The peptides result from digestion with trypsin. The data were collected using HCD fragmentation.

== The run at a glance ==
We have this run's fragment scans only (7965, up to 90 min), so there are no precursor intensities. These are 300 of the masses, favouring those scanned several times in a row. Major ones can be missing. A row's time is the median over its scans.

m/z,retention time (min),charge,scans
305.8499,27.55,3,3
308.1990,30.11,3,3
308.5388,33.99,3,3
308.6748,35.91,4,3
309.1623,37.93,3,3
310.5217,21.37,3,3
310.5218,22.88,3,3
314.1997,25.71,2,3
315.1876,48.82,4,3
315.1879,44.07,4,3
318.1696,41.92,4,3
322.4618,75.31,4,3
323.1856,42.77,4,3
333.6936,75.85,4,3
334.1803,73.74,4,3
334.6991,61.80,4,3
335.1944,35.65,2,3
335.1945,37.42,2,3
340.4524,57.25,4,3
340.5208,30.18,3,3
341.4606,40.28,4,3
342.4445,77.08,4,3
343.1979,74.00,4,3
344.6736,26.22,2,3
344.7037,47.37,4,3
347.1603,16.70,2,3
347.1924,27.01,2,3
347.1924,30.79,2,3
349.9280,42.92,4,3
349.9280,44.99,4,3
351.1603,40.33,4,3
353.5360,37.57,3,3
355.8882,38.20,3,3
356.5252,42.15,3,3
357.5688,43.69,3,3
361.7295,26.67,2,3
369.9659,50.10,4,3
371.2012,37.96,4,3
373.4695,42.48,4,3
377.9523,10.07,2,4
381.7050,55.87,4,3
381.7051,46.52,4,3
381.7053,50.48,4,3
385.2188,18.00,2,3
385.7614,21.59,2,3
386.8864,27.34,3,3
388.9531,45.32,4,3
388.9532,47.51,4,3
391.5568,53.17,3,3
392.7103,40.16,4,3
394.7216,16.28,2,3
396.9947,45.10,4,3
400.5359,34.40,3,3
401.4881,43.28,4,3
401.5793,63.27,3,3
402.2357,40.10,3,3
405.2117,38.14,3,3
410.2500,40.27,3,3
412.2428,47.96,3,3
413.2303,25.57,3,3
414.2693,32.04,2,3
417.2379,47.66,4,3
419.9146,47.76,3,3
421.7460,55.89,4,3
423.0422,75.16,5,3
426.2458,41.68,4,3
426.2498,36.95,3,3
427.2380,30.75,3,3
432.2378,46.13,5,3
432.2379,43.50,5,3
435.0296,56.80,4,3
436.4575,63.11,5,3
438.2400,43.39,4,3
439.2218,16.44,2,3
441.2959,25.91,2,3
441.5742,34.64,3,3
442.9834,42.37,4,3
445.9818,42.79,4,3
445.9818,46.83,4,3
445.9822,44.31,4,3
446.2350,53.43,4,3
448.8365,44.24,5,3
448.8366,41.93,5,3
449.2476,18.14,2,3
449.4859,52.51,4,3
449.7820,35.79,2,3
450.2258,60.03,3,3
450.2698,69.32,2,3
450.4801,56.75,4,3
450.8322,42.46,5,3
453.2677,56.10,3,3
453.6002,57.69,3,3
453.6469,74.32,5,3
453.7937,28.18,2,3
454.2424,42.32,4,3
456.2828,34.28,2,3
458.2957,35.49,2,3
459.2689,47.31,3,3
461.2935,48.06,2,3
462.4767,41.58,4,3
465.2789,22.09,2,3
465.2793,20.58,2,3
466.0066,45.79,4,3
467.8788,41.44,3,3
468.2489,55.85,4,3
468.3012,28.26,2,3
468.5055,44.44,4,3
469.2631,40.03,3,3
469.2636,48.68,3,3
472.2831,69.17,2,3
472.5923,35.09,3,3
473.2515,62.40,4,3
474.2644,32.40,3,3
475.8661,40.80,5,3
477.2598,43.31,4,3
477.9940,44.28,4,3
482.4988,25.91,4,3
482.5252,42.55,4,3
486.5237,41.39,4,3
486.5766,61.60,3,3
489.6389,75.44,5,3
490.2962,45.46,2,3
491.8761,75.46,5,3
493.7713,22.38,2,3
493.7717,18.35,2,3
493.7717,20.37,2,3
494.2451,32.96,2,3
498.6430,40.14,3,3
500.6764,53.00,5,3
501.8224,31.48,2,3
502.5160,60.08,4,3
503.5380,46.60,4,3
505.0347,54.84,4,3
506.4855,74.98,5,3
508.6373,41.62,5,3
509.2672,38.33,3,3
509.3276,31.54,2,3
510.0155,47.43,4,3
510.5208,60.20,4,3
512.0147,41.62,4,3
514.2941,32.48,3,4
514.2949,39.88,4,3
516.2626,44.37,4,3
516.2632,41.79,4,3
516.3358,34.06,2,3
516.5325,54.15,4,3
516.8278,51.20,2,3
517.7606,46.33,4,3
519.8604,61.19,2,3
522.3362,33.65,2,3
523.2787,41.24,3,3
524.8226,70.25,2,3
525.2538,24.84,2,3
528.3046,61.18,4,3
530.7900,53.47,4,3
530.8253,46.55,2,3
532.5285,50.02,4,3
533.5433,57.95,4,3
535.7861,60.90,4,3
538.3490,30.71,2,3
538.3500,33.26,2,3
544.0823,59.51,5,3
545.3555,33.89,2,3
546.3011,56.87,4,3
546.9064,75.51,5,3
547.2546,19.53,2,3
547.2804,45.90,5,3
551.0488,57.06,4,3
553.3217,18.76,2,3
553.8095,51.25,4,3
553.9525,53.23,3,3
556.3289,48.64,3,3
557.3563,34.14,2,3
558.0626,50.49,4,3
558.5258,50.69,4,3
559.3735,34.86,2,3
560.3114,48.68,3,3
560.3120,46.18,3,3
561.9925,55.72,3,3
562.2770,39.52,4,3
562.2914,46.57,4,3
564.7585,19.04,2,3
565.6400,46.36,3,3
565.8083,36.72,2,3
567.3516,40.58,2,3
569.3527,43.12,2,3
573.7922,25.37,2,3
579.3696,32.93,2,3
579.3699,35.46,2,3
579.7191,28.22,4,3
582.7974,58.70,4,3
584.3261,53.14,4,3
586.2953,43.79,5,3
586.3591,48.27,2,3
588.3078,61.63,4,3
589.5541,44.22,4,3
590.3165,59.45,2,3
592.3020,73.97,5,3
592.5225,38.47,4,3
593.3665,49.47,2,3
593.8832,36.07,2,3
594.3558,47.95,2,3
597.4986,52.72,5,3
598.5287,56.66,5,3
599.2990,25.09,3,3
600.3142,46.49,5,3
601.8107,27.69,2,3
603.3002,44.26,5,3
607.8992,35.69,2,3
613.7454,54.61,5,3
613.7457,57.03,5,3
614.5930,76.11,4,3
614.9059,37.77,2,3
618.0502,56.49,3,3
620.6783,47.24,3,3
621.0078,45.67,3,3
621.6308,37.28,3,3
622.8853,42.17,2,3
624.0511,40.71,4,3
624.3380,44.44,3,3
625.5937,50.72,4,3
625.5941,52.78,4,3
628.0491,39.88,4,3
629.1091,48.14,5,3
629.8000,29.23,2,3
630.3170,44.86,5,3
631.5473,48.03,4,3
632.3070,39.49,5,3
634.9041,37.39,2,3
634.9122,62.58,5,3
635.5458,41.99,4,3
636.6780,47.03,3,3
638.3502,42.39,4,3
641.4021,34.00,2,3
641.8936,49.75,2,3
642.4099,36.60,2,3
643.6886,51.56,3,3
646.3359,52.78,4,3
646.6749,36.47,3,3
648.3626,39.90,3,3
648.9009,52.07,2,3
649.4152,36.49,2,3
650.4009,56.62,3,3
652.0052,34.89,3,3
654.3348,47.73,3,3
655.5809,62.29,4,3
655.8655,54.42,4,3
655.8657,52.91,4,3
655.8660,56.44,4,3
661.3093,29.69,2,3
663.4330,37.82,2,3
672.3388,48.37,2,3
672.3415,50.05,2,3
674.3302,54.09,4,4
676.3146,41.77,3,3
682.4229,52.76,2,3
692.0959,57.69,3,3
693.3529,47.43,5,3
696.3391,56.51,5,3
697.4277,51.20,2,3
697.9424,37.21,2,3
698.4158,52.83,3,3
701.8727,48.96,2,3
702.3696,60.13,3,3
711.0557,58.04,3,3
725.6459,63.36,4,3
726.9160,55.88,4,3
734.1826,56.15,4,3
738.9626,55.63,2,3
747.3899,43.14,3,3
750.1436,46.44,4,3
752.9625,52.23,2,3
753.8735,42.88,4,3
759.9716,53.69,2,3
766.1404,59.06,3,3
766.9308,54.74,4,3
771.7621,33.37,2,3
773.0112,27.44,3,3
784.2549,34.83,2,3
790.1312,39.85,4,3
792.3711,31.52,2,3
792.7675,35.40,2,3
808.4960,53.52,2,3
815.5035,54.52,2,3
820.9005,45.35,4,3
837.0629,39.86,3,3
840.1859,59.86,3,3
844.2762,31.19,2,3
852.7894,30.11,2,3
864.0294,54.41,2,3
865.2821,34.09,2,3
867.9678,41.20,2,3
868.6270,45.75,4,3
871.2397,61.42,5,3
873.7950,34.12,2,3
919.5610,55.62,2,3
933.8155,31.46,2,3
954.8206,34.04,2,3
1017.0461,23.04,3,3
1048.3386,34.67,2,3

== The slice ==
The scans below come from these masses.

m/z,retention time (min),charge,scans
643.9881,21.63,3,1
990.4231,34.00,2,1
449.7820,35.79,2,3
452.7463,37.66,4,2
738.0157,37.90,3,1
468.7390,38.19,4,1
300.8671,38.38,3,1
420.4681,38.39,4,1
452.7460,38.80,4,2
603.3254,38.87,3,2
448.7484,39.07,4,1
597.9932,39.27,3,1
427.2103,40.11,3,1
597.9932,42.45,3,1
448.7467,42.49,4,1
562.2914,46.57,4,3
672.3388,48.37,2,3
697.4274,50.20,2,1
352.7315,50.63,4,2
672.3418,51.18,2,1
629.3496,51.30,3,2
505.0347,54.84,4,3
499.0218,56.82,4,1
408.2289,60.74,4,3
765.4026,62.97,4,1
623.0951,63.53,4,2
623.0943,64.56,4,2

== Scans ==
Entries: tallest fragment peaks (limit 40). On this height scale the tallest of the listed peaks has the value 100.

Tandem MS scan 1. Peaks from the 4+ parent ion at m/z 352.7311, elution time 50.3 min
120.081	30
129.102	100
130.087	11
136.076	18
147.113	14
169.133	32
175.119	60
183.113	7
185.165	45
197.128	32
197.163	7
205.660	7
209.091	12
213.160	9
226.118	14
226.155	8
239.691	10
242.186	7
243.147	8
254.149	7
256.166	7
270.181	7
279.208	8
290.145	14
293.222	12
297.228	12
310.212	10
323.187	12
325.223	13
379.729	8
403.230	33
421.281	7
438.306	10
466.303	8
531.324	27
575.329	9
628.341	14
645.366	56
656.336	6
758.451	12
Assigned peaks:
| m/z | ion |
|---|---|
| 175.12 | y1 |
| 290.15 | y2 |
| 403.23 | y3 |
| 531.32 | y4 |
| 645.37 | y5 |
| 323.19 | y5^2 |
| 758.45 | y6 |
| 379.73 | y6^2 |
| 242.19 | b2 |
| 438.31 | b4 |
| 628.34 | y5-NH3 |
| 421.28 | b4-NH3 |
| 310.21 | internal PVL |
| 325.22 | internal KPV |
Rank 1: IKPVLVINKIDR, 99%

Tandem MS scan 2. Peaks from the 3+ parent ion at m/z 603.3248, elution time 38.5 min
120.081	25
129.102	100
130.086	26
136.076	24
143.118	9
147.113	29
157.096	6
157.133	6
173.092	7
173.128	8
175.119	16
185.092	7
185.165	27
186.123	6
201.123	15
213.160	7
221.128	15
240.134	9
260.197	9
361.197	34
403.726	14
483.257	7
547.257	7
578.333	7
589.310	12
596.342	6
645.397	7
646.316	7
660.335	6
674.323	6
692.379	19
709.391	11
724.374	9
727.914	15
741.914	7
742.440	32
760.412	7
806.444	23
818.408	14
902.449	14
Assigned peaks:
| m/z | ion |
|---|---|
| 147.11 | y1 |
| 260.20 | y2 |
| 709.39 | y6 |
| 806.44 | y7 |
| 403.73 | y7^2 |
| 646.32 | b5 |
| 818.41 | b7 |
| 129.10 | y1-H2O |
| 130.09 | y1-NH3 |
| 742.44 | y7-CH4SO |
| 547.26 | internal PSSM(ox)K |
| 660.34 | internal PSSM(ox)KI |
Rank 1: M(ox)QKEITALAPSSM(ox)KIK, 90%

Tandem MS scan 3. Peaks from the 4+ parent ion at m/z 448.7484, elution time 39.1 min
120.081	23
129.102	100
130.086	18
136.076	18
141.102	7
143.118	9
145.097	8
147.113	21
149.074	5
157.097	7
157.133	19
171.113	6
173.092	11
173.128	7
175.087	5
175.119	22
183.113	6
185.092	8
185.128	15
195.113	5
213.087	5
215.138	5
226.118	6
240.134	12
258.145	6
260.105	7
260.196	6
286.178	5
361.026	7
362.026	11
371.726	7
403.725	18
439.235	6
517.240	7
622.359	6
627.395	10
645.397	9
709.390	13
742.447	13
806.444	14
Compared with scan 2, this peptide measures about 15.99 Da lighter. Shared peaks include scan 2's y1, y2, y6, y7 and y7^2.
Assigned peaks:
| m/z | ion |
|---|---|
| 147.11 | y1 |
| 260.20 | y2 |
| 622.36 | y5 |
| 709.39 | y6 |
| 806.44 | y7 |
| 403.73 | y7^2 |
| 260.11 | b2 |
| 517.24 | b4 |
| 129.10 | y1-H2O |
| 130.09 | y1-NH3 |
| 645.40 | y6-CH4SO |
| 742.45 | y7-CH4SO |
| 371.73 | y7-CH4SO^2 |
| 286.18 | internal ITA |
Rank 1: MQKEITALAPSSM(ox)KIK, 90%

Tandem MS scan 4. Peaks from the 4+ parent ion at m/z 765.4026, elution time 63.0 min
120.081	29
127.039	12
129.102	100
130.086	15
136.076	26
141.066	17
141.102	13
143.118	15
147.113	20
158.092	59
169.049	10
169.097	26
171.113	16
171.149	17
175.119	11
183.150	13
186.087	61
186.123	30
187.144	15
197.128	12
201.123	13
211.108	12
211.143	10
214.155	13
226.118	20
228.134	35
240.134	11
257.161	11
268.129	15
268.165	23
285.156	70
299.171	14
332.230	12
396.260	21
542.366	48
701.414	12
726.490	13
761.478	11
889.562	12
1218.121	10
Assigned peaks:
| m/z | ion |
|---|---|
| 147.11 | y1 |
| 332.23 | y3 |
| 542.37 | y5 |
| 726.49 | y7 |
| 186.09 | b2 |
| 285.16 | b3 |
| 129.10 | y1-H2O |
| 130.09 | y1-NH3 |
| 268.13 | b3-NH3 |
| 158.09 | a2 |
| 257.16 | a3 |
| 143.12 | internal AV-CO |
| 171.11 | internal AV |
| 183.15 | internal LP-CO |
| 186.12 | internal GK |
| 211.14 | internal LP |
| 228.13 | internal VQ |
| 268.17 | internal PLG |
| 396.26 | internal PLGK |
| 120.08 | Imm-F |
| 136.08 | Imm-Y |
Rank 1: NAVVQIDATPFRQWYENHYALPLGKK, 90%

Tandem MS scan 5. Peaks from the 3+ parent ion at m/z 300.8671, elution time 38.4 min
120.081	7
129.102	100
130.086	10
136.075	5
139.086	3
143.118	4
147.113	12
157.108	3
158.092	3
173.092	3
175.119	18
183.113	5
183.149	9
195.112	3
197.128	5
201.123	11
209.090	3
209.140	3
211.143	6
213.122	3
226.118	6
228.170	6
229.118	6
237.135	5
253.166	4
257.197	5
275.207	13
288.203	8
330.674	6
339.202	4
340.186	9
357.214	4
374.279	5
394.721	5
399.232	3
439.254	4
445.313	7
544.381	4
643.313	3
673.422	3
Assigned peaks:
| m/z | ion |
|---|---|
| 147.11 | y1 |
| 275.21 | y2 |
| 374.28 | y3 |
| 445.31 | y4 |
| 544.38 | y5 |
| 673.42 | y6 |
| 228.17 | b2 |
| 357.21 | b3 |
| 129.10 | y1-H2O |
| 130.09 | y1-NH3 |
| 257.20 | y2-H2O |
| 211.14 | b2-NH3 |
| 339.20 | b3-H2O |
| 340.19 | b3-NH3 |
| 439.25 | b4-NH3 |
Rank 1: KVEVAVKK, 99%

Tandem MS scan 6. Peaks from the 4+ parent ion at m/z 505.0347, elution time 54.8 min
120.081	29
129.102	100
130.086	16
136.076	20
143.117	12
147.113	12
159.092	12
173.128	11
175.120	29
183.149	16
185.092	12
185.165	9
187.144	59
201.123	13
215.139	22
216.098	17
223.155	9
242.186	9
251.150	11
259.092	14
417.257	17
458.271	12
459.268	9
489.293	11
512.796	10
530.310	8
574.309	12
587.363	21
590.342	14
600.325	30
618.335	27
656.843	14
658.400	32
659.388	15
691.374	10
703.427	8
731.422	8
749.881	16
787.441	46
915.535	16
Assigned peaks: none
Rank 1: no peptide assigned

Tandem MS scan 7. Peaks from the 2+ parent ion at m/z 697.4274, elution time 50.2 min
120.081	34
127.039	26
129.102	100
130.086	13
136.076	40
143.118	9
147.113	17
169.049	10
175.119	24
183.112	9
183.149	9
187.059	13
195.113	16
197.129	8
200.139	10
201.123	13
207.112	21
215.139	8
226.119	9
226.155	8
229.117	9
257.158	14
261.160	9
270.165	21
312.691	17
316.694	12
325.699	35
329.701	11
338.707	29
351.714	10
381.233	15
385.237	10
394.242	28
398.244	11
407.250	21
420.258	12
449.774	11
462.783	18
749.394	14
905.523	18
Assigned peaks: none
Rank 1: unknown

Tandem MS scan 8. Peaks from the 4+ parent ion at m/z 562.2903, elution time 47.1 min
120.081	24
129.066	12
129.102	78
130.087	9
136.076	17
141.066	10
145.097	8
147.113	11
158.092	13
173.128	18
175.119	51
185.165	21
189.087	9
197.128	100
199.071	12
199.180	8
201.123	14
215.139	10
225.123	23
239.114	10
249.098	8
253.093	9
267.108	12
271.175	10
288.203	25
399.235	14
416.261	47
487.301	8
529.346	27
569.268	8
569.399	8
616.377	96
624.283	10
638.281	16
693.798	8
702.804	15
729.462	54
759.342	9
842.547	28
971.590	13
Assigned peaks:
| m/z | ion |
|---|---|
| 175.12 | y1 |
| 288.20 | y2 |
| 416.26 | y3 |
| 529.35 | y4 |
| 616.38 | y5 |
| 729.46 | y6 |
| 842.55 | y7 |
| 971.59 | y8 |
| 225.12 | b2 |
| 638.28 | b11^2 |
| 702.80 | b12^2 |
| 759.34 | b13^2 |
| 158.09 | y1-NH3 |
| 271.18 | y2-NH3 |
| 399.24 | y3-NH3 |
| 693.80 | b12-H2O^2 |
| 197.13 | a2 |
| 173.13 | internal LS-CO |
| 189.09 | internal TS |
| 201.12 | internal LS |
| 239.11 | internal HT |
| 249.10 | internal EH-H2O |
| 253.09 | internal DH |
| 267.11 | internal EH |
Rank 1: (pyro)-QLESEHTSKDHELLSLQIR, 99%

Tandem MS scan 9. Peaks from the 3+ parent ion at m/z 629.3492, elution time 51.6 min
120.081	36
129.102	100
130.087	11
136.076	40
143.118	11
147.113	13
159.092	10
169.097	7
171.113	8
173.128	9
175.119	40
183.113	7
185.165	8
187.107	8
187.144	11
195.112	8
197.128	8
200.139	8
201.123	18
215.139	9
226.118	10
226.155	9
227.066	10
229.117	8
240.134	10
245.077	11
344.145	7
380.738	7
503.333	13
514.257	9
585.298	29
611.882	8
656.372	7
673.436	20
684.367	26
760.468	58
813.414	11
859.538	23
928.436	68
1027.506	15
Assigned peaks:
| m/z | ion |
|---|---|
| 175.12 | y1 |
| 503.33 | y4 |
| 673.44 | y6 |
| 760.47 | y7 |
| 380.74 | y7^2 |
| 859.54 | y8 |
| 514.26 | b4 |
| 585.30 | b5 |
| 684.37 | b6 |
| 813.41 | b7 |
| 928.44 | b8 |
| 1027.51 | b9 |
| 200.14 | y3-NH3^2 |
| 120.08 | b2-NH3^2 |
| 656.37 | a6 |
| 143.12 | internal AV-CO |
| 169.10 | internal VS-H2O |
| 171.11 | internal AV |
| 173.13 | internal LS-CO |
| 183.11 | internal LS-H2O |
| 187.11 | internal VS |
| 201.12 | internal LS |
| 227.07 | internal ED-H2O |
| 229.12 | internal VE |
| 245.08 | internal ED |
| 344.15 | internal VED |
Rank 1: RVEEAVEDVVSGLSLKR, 99%

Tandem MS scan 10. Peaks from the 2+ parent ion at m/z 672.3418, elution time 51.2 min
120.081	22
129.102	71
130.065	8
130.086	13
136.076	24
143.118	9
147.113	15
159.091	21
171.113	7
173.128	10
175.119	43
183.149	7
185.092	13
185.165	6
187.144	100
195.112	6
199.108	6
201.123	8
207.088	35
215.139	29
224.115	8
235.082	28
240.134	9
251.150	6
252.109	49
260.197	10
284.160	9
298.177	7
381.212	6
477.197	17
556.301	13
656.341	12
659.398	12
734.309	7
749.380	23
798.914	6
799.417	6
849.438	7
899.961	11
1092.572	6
Assigned peaks:
| m/z | ion |
|---|---|
| 147.11 | y1 |
| 260.20 | y2 |
| 1092.57 | y9 |
| 252.11 | b2 |
| 129.10 | y1-H2O |
| 130.09 | y1-NH3 |
| 235.08 | b2-NH3 |
| 224.12 | a2 |
| 477.20 | internal PTYD |
| 136.08 | Imm-Y |
| 159.09 | Imm-W |
Rank 1: HNPTYDWAVLK, 90%

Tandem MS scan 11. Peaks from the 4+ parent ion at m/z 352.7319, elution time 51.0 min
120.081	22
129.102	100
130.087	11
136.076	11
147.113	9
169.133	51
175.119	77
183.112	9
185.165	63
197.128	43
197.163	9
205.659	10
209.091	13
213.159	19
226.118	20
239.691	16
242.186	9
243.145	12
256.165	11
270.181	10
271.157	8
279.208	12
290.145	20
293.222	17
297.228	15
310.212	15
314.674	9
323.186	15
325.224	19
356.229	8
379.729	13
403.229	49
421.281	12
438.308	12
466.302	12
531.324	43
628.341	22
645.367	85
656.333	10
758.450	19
The same precursor as scan 1. The peaks in common include that scan's y1, y2, y3, y4, y5, y5^2, y6 and y6^2.
Assigned peaks:
| m/z | ion |
|---|---|
| 175.12 | y1 |
| 290.15 | y2 |
| 403.23 | y3 |
| 531.32 | y4 |
| 645.37 | y5 |
| 323.19 | y5^2 |
| 758.45 | y6 |
| 379.73 | y6^2 |
| 242.19 | b2 |
| 438.31 | b4 |
| 628.34 | y5-NH3 |
| 314.67 | y5-NH3^2 |
| 421.28 | b4-NH3 |
| 169.13 | internal PV-CO |
| 185.17 | internal VL-CO |
| 197.13 | internal PV |
| 213.16 | internal VL |
| 243.15 | internal NK |
| 310.21 | internal PVL |
| 325.22 | internal KPV |
| 356.23 | internal INK |
Rank 1: IKPVLVINKIDR, 99%

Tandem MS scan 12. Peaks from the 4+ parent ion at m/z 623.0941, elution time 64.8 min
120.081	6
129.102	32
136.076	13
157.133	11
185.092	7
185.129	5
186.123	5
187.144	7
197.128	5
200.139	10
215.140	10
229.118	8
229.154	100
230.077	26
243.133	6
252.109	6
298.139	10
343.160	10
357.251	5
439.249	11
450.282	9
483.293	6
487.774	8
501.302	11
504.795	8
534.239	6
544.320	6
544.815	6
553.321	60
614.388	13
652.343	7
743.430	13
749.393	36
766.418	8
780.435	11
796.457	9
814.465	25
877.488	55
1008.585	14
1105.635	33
Assigned peaks:
| m/z | ion |
|---|---|
| 229.15 | y2 |
| 357.25 | y3 |
| 1008.59 | y9 |
| 504.80 | y9^2 |
| 1105.64 | y10 |
| 553.32 | y10^2 |
| 501.30 | b5 |
| 614.39 | b6 |
| 743.43 | b7 |
| 814.47 | b8 |
| 544.32 | y10-H2O^2 |
| 483.29 | b5-H2O |
| 796.46 | b8-H2O |
| 157.13 | internal AI-CO |
| 185.09 | internal PS |
| 185.13 | internal AI |
| 186.12 | internal GK |
| 187.14 | internal TL-CO |
| 197.13 | internal PV |
| 215.14 | internal TL |
| 229.12 | internal ID |
| 230.08 | internal DN |
| 243.13 | internal LE |
| 343.16 | internal IDN |
| 450.28 | internal PPVR |
| 652.34 | internal PVRPSD |
Rank 1: TGKTLLEAIDNIDPPVRPSDKPL, 90%

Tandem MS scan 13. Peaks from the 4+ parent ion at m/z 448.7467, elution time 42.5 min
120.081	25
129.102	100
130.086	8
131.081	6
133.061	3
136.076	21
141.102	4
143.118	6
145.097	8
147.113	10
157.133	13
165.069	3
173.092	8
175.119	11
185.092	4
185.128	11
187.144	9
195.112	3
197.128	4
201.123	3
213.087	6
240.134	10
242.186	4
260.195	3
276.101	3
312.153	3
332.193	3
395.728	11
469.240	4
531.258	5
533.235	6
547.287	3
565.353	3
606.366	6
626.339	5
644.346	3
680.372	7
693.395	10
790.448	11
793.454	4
Relative to scan 2, this peptide measures about 15.99 Da lighter. Recurring here: that scan's y1 and y2. Moved by the same mass, divided by the ion's charge: that scan's y6 to 693.40, y7 to 790.45, y7^2 to 395.73.
Assigned peaks:
| m/z | ion |
|---|---|
| 147.11 | y1 |
| 260.20 | y2 |
| 606.37 | y5 |
| 693.40 | y6 |
| 790.45 | y7 |
| 395.73 | y7^2 |
| 276.10 | b2 |
| 533.24 | b4 |
| 129.10 | y1-H2O |
| 130.09 | y1-NH3 |
| 242.19 | y2-H2O |
| 469.24 | b4-CH4SO |
Rank 1: M(ox)QKEITALAPSSMKIK, 90%

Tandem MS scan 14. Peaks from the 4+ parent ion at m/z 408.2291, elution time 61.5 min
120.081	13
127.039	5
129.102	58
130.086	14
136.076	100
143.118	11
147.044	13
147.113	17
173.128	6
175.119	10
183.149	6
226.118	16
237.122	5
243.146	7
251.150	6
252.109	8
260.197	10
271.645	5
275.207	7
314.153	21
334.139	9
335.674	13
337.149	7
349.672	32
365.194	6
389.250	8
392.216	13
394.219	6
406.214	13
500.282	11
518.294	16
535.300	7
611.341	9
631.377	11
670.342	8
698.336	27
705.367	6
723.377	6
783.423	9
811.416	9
Assigned peaks:
| m/z | ion |
|---|---|
| 147.11 | y1 |
| 275.21 | y2 |
| 389.25 | y3 |
| 518.29 | y4 |
| 631.38 | y5 |
| 129.10 | y1-H2O |
| 130.09 | y1-NH3 |
| 500.28 | y4-H2O |
| 365.19 | internal LNH |
| 136.08 | Imm-Y |
Rank 1: YGLNHITSLIENKK, 90%

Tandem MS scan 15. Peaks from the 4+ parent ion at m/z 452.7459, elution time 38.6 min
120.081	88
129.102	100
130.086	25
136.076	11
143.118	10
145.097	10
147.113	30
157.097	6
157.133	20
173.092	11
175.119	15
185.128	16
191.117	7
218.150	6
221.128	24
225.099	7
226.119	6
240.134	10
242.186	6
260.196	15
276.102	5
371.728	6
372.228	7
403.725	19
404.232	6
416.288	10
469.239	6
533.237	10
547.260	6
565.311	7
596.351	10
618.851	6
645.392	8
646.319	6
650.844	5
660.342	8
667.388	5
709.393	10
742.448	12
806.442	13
Same neutral mass as scan 2, in a different charge state and at about the same time. The peaks in common include that scan's b5, y1, y2, y6, y7 and y7^2.
Assigned peaks:
| m/z | ion |
|---|---|
| 147.11 | y1 |
| 260.20 | y2 |
| 709.39 | y6 |
| 806.44 | y7 |
| 403.73 | y7^2 |
| 276.10 | b2 |
| 533.24 | b4 |
| 646.32 | b5 |
| 129.10 | y1-H2O |
| 130.09 | y1-NH3 |
| 242.19 | y2-H2O |
| 645.39 | y6-CH4SO |
| 742.45 | y7-CH4SO |
| 371.73 | y7-CH4SO^2 |
| 469.24 | b4-CH4SO |
| 660.34 | internal PSSM(ox)KI |
Rank 1: M(ox)QKEITALAPSSM(ox)KIK, 90%

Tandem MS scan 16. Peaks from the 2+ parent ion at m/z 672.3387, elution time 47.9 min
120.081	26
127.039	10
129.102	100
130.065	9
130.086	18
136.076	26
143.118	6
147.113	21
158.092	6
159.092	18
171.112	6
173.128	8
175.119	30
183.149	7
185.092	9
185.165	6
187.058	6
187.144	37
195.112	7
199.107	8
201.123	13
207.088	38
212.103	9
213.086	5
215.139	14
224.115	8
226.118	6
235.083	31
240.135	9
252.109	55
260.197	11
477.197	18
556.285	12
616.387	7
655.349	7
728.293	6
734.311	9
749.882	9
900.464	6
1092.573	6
Same precursor as scan 10, but 3 min earlier. Recurring here: that scan's b2, y1, y2 and y9.
Assigned peaks:
| m/z | ion |
|---|---|
| 147.11 | y1 |
| 260.20 | y2 |
| 616.39 | y5 |
| 1092.57 | y9 |
| 252.11 | b2 |
| 728.29 | b6 |
| 129.10 | y1-H2O |
| 130.09 | y1-NH3 |
| 235.08 | b2-NH3 |
| 224.12 | a2 |
| 477.20 | internal PTYD |
| 734.31 | internal PTYDWA |
| 136.08 | Imm-Y |
| 159.09 | Imm-W |
Rank 1: HNPTYDWAVLK, 90%

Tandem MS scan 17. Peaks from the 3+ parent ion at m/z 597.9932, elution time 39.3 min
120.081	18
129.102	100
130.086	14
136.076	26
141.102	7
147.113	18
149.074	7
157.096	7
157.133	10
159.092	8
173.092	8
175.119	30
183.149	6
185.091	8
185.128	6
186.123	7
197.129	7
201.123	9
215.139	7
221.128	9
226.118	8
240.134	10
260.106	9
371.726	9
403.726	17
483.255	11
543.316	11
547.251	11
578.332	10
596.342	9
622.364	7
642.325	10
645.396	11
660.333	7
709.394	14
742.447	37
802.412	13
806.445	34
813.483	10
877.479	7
The same neutral mass as scan 3, in a different charge state and at about the same time. Shared peaks include scan 3's b2, y1, y5, y6, y7 and y7^2.
Assigned peaks:
| m/z | ion |
|---|---|
| 147.11 | y1 |
| 622.36 | y5 |
| 709.39 | y6 |
| 806.45 | y7 |
| 403.73 | y7^2 |
| 877.48 | y8 |
| 260.11 | b2 |
| 802.41 | b7 |
| 129.10 | y1-H2O |
| 130.09 | y1-NH3 |
| 645.40 | y6-CH4SO |
| 742.45 | y7-CH4SO |
| 371.73 | y7-CH4SO^2 |
| 813.48 | y8-CH4SO |
| 547.25 | internal PSSM(ox)K |
| 660.33 | internal PSSM(ox)KI |
Rank 1: MQKEITALAPSSM(ox)KIK, 90%

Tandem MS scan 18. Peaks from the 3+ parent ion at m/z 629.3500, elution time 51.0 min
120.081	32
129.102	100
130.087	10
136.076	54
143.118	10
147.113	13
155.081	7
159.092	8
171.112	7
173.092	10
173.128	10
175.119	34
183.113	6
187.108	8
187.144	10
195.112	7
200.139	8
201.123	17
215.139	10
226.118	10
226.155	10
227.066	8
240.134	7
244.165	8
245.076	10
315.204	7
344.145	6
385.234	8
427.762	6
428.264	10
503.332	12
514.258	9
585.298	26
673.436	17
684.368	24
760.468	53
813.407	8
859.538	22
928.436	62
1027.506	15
The same precursor as scan 9. Recurring here: that scan's b7, b8, b9, y1, y4, y6, y7 and y8.
Assigned peaks:
| m/z | ion |
|---|---|
| 175.12 | y1 |
| 503.33 | y4 |
| 673.44 | y6 |
| 760.47 | y7 |
| 859.54 | y8 |
| 514.26 | b4 |
| 585.30 | b5 |
| 684.37 | b6 |
| 813.41 | b7 |
| 928.44 | b8 |
| 1027.51 | b9 |
| 200.14 | y3-NH3^2 |
| 120.08 | b2-NH3^2 |
| 143.12 | internal AV-CO |
| 171.11 | internal AV |
| 173.13 | internal LS-CO |
| 183.11 | internal LS-H2O |
| 187.11 | internal VS |
| 201.12 | internal LS |
| 227.07 | internal ED-H2O |
| 245.08 | internal ED |
| 344.15 | internal VED |
Rank 1: RVEEAVEDVVSGLSLKR, 99%

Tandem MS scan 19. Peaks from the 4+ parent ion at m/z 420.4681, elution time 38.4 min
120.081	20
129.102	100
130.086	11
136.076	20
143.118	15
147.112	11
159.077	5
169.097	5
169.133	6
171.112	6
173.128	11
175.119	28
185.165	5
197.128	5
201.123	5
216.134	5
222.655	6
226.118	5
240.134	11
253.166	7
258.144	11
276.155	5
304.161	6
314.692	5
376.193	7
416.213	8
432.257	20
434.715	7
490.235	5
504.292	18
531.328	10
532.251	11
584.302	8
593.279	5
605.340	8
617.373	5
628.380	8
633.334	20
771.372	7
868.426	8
Assigned peaks:
| m/z | ion |
|---|---|
| 147.11 | y1 |
| 276.16 | y2 |
| 771.37 | y6 |
| 868.43 | y7 |
| 434.72 | y7^2 |
| 159.08 | b2 |
| 416.21 | b4 |
| 584.30 | b6 |
| 129.10 | y1-H2O |
| 130.09 | y1-NH3 |
| 258.14 | y2-H2O |
| 490.24 | y8-NH3^2 |
Rank 1: ASKEPAVQPSHRDEK, 99%
Another precursor seems to contribute: LRFSEPVKER, charge 3, m/z 420.91; its peaks: y1 175.12, y2 304.16, y3 432.26, b4 504.29, y5 628.38, b5 633.33

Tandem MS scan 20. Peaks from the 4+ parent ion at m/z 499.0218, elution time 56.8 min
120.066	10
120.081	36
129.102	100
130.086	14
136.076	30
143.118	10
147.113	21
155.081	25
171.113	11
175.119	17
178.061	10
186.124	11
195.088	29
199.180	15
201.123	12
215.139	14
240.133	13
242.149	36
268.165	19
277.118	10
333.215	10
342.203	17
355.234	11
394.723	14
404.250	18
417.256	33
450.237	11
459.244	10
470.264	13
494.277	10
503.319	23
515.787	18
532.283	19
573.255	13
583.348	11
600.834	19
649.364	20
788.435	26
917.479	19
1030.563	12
Assigned peaks:
| m/z | ion |
|---|---|
| 147.11 | y1 |
| 333.22 | y3 |
| 404.25 | y4 |
| 503.32 | y5 |
| 195.09 | b2 |
| 494.28 | b10^2 |
| 129.10 | y1-H2O |
| 130.09 | y1-NH3 |
| 917.48 | y9-H2O |
| 459.24 | y9-H2O^2 |
| 240.13 | internal PAA |
Rank 1: GHLNRLPAAGAGDM(ox)IVASVK, 90%

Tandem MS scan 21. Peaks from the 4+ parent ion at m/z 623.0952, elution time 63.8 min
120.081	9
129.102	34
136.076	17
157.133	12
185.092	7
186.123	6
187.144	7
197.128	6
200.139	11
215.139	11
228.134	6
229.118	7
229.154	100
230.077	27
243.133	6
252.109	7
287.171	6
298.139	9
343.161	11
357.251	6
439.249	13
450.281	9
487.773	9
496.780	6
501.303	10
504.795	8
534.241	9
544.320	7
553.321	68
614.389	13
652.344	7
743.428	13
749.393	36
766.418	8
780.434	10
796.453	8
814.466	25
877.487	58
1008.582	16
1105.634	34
Same precursor as scan 12. The peaks in common include that scan's b7, b8, y2, y3, y9, y9^2, y10 and y10^2.
Assigned peaks:
| m/z | ion |
|---|---|
| 229.15 | y2 |
| 357.25 | y3 |
| 1008.58 | y9 |
| 504.80 | y9^2 |
| 1105.63 | y10 |
| 553.32 | y10^2 |
| 287.17 | b3 |
| 501.30 | b5 |
| 614.39 | b6 |
| 743.43 | b7 |
| 814.47 | b8 |
| 544.32 | y10-H2O^2 |
| 796.45 | b8-H2O |
| 185.09 | internal PS |
| 186.12 | internal GK |
| 187.14 | internal TL-CO |
| 197.13 | internal PV |
| 200.14 | internal NI-CO |
| 215.14 | internal TL |
| 228.13 | internal NI |
| 229.12 | internal ID |
| 230.08 | internal DN |
| 243.13 | internal LE |
| 343.16 | internal IDN |
| 450.28 | internal PPVR |
| 652.34 | internal PVRPSD |
Rank 1: TGKTLLEAIDNIDPPVRPSDKPL, 90%

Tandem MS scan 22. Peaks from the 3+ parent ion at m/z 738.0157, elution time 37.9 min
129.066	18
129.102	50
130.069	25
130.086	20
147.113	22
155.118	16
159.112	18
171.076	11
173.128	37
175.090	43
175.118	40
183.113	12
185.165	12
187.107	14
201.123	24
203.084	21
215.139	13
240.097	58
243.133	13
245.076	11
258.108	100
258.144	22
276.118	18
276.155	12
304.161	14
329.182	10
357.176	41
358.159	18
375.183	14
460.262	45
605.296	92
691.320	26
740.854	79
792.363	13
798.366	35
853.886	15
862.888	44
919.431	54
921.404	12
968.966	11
Assigned peaks:
| m/z | ion |
|---|---|
| 175.12 | y1 |
| 304.16 | y2 |
| 460.26 | y3 |
| 605.30 | y10^2 |
| 691.32 | y12^2 |
| 740.85 | y13^2 |
| 798.37 | y14^2 |
| 862.89 | y15^2 |
| 919.43 | y16^2 |
| 968.97 | y17^2 |
| 276.12 | b3 |
| 375.18 | b4 |
| 792.36 | y6-NH3 |
| 921.40 | y7-NH3 |
| 853.89 | y15-H2O^2 |
| 258.11 | b3-H2O |
| 357.18 | b4-H2O |
| 173.13 | internal TV-CO |
| 183.11 | internal TV-H2O |
| 201.12 | internal TV |
| 215.14 | internal IE-CO |
| 243.13 | internal IE |
| 245.08 | internal ED |
| 358.16 | internal IED |
Rank 1: SSTVIEDVGDASLEYADRER, 99%

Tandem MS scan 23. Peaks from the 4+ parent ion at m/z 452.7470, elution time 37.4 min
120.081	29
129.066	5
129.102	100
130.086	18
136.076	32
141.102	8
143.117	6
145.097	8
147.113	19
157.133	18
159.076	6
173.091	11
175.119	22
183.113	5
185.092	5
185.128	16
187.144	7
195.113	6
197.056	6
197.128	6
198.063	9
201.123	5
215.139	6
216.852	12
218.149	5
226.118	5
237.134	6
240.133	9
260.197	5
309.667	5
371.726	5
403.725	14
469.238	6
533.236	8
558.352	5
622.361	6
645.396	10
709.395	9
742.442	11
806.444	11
The same precursor as scan 15. Recurring here: scan 15's b4, y1, y2, y6, y7 and y7^2.
Assigned peaks:
| m/z | ion |
|---|---|
| 147.11 | y1 |
| 260.20 | y2 |
| 622.36 | y5 |
| 709.40 | y6 |
| 237.13 | y6^3 |
| 806.44 | y7 |
| 403.73 | y7^2 |
| 533.24 | b4 |
| 129.10 | y1-H2O |
| 130.09 | y1-NH3 |
| 645.40 | y6-CH4SO |
| 742.44 | y7-CH4SO |
| 371.73 | y7-CH4SO^2 |
| 469.24 | b4-CH4SO |
Rank 1: M(ox)QKEITALAPSSM(ox)KIK, 90%

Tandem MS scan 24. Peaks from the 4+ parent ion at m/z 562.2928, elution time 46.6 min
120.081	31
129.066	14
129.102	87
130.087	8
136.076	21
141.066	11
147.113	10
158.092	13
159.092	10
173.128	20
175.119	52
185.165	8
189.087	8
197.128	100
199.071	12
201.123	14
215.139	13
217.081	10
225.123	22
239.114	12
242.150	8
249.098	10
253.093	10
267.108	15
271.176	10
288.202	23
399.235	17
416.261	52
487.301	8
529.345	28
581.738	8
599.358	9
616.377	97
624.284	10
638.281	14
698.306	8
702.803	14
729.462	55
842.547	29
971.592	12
Same precursor as scan 8. Recurring here: scan 8's y1, y2, y3, y4, y5, y6, y7 and y8.
Assigned peaks:
| m/z | ion |
|---|---|
| 175.12 | y1 |
| 288.20 | y2 |
| 416.26 | y3 |
| 529.35 | y4 |
| 616.38 | y5 |
| 729.46 | y6 |
| 842.55 | y7 |
| 971.59 | y8 |
| 225.12 | b2 |
| 638.28 | b11^2 |
| 702.80 | b12^2 |
| 158.09 | y1-NH3 |
| 271.18 | y2-NH3 |
| 399.24 | y3-NH3 |
| 197.13 | a2 |
| 173.13 | internal LS-CO |
| 189.09 | internal TS |
| 199.07 | internal ES-H2O |
| 201.12 | internal LS |
| 217.08 | internal ES |
| 239.11 | internal HT |
| 242.15 | internal LQ |
| 249.10 | internal EH-H2O |
| 253.09 | internal DH |
| 267.11 | internal EH |
Rank 1: (pyro)-QLESEHTSKDHELLSLQIR, 90%

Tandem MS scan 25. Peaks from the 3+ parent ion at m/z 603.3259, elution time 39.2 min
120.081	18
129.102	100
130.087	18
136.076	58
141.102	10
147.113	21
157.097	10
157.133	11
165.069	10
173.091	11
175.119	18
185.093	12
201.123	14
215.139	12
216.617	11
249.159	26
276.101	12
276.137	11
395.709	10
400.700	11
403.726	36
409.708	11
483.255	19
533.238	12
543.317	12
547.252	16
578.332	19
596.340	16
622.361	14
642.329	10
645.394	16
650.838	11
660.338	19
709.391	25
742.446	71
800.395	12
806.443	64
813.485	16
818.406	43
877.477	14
The same neutral mass as scan 15, in a different charge state. The peaks in common include that scan's b2, b4, y1, y6, y7 and y7^2.
Assigned peaks:
| m/z | ion |
|---|---|
| 147.11 | y1 |
| 622.36 | y5 |
| 709.39 | y6 |
| 806.44 | y7 |
| 403.73 | y7^2 |
| 877.48 | y8 |
| 276.10 | b2 |
| 533.24 | b4 |
| 818.41 | b7 |
| 409.71 | b7^2 |
| 129.10 | y1-H2O |
| 130.09 | y1-NH3 |
| 645.39 | y6-CH4SO |
| 742.45 | y7-CH4SO |
| 813.49 | y8-CH4SO |
| 800.40 | b7-H2O |
| 400.70 | b7-H2O^2 |
| 547.25 | internal PSSM(ox)K |
| 660.34 | internal PSSM(ox)KI |
Rank 1: M(ox)QKEITALAPSSM(ox)KIK, 99%

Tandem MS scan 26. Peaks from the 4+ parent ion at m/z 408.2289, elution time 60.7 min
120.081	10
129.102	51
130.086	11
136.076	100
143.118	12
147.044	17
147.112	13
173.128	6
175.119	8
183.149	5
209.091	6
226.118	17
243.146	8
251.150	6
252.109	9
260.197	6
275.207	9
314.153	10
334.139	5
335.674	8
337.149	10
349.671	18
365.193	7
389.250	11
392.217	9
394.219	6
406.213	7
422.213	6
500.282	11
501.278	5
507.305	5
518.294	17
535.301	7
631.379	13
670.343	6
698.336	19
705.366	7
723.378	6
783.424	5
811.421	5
Same precursor as scan 14. The peaks in common include that scan's y1, y2, y3, y4 and y5.
Assigned peaks:
| m/z | ion |
|---|---|
| 147.11 | y1 |
| 275.21 | y2 |
| 389.25 | y3 |
| 518.29 | y4 |
| 631.38 | y5 |
| 129.10 | y1-H2O |
| 130.09 | y1-NH3 |
| 500.28 | y4-H2O |
| 365.19 | internal LNH |
| 422.21 | internal GLNH |
| 136.08 | Imm-Y |
Rank 1: YGLNHITSLIENKK, 90%

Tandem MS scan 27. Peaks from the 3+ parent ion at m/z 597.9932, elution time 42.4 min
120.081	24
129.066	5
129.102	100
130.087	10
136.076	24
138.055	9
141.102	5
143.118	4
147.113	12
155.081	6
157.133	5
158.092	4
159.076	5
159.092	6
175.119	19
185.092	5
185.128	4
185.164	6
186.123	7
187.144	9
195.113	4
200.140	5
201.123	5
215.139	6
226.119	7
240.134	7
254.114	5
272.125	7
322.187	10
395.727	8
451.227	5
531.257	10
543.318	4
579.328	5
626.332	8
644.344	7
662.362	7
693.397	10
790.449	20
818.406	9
Same neutral mass as scan 13, in a different charge state and at about the same time. The peaks in common include that scan's y1, y6, y7 and y7^2.
Assigned peaks:
| m/z | ion |
|---|---|
| 147.11 | y1 |
| 693.40 | y6 |
| 790.45 | y7 |
| 395.73 | y7^2 |
| 818.41 | b7 |
| 129.10 | y1-H2O |
| 130.09 | y1-NH3 |
Rank 1: M(ox)QKEITALAPSSMKIK, 90%

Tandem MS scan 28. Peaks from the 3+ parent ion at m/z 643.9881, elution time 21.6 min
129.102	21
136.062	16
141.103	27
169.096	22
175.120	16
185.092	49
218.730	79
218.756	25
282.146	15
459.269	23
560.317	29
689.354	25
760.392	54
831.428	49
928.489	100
Assigned peaks:
| m/z | ion |
|---|---|
| 175.12 | y1 |
| 459.27 | y4 |
| 560.32 | y5 |
| 689.35 | y6 |
| 760.39 | y7 |
| 831.43 | y8 |
| 928.49 | y9 |
| 185.09 | b2-H2O |
| 141.10 | internal PA-CO |
| 169.10 | internal PA |
Rank 1: TTAGEAATPTTPAAETGLNR, 90%

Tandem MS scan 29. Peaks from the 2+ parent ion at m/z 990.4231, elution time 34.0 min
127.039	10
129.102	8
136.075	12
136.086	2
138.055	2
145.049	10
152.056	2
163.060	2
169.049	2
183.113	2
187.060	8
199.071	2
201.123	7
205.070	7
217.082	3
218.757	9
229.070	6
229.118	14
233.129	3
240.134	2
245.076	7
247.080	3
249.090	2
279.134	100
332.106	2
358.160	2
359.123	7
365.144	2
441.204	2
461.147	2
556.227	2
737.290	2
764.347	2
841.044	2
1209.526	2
Assigned peaks:
| m/z | ion |
|---|---|
| 279.13 | y2 |
| 229.12 | b2 |
| 358.16 | b3 |
| 737.29 | b6 |
| 556.23 | b5-H2O |
| 201.12 | a2 |
| 199.07 | internal ES-H2O |
| 217.08 | internal ES |
| 245.08 | internal DE |
| 332.11 | internal DES |
| 365.14 | internal YSN |
| 136.08 | Imm-Y |
Rank 1: LDESEYDEKVEYSNPY, 70%

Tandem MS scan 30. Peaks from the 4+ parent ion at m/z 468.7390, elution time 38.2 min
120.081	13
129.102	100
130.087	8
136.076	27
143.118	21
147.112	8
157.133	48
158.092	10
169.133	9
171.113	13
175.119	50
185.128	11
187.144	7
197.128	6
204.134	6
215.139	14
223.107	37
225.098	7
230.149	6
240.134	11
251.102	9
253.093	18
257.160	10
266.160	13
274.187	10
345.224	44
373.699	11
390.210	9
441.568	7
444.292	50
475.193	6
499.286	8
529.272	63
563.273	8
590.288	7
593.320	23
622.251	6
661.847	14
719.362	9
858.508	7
Assigned peaks:
| m/z | ion |
|---|---|
| 175.12 | y1 |
| 390.21 | y3 |
| 590.29 | y5 |
| 373.70 | y6^2 |
| 529.27 | y9^2 |
| 593.32 | y10^2 |
| 661.85 | y11^2 |
| 441.57 | y11^3 |
| 719.36 | y12^2 |
| 563.27 | y14^3 |
| 185.13 | b2 |
| 158.09 | y1-NH3 |
| 157.13 | a2 |
| 136.08 | Imm-Y |
Rank 1: ALSYDHKPVDRAESQR, 99%
Another precursor seems to contribute: LEKQVGETKAETIVAVR, charge 4, m/z 468.52; its peaks: y2 274.19, y3 345.22, y4 444.29, b4 499.29, y8 858.51

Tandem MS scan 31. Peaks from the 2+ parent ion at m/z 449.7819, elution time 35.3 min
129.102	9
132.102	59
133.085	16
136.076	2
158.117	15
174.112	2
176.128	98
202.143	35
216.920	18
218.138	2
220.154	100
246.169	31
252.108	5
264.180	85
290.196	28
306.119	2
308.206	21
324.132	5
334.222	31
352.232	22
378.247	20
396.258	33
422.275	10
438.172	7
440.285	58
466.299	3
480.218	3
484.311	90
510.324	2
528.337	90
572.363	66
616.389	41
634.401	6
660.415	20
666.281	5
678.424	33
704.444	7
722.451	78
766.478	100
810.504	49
Assigned peaks: none
Rank 1: no confident match

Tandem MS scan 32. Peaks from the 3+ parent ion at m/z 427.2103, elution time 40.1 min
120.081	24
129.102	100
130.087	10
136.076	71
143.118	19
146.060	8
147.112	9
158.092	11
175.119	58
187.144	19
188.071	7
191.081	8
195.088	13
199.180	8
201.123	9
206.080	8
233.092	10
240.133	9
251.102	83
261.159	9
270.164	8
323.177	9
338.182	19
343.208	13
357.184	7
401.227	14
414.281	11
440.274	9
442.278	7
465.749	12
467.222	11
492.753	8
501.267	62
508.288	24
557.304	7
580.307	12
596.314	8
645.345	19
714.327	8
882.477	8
Assigned peaks:
| m/z | ion |
|---|---|
| 175.12 | y1 |
| 338.18 | y2 |
| 357.18 | b4 |
| 714.33 | b7 |
| 158.09 | y1-NH3 |
| 201.12 | a2 |
| 136.08 | Imm-Y |
Rank 1: DLGADELIDYR, 50%

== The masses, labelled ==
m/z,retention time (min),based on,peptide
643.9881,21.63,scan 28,TTAGEAATPTTPAAETGLNR
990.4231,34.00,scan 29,LDESEYDEKVEYSNPY (uncertain)
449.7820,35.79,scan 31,unlabelled
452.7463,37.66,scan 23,M(ox)QKEITALAPSSM(ox)KIK
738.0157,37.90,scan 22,SSTVIEDVGDASLEYADRER
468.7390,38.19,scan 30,ALSYDHKPVDRAESQR
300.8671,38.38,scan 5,KVEVAVKK
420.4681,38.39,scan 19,ASKEPAVQPSHRDEK
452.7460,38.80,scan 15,M(ox)QKEITALAPSSM(ox)KIK
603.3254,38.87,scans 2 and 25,M(ox)QKEITALAPSSM(ox)KIK
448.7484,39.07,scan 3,MQKEITALAPSSM(ox)KIK
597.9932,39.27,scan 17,MQKEITALAPSSM(ox)KIK
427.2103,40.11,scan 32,DLGADELIDYR (uncertain)
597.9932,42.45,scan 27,M(ox)QKEITALAPSSMKIK
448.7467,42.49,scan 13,M(ox)QKEITALAPSSMKIK
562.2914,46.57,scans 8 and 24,(pyro)-QLESEHTSKDHELLSLQIR
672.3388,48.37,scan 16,HNPTYDWAVLK
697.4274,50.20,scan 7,unlabelled
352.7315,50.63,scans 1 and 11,IKPVLVINKIDR
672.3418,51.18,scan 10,HNPTYDWAVLK
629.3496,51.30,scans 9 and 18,RVEEAVEDVVSGLSLKR
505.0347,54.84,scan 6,unlabelled
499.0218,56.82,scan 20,GHLNRLPAAGAGDM(ox)IVASVK
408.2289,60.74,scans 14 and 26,YGLNHITSLIENKK
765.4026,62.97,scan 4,NAVVQIDATPFRQWYENHYALPLGKK
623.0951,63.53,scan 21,TGKTLLEAIDNIDPPVRPSDKPL
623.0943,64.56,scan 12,TGKTLLEAIDNIDPPVRPSDKPL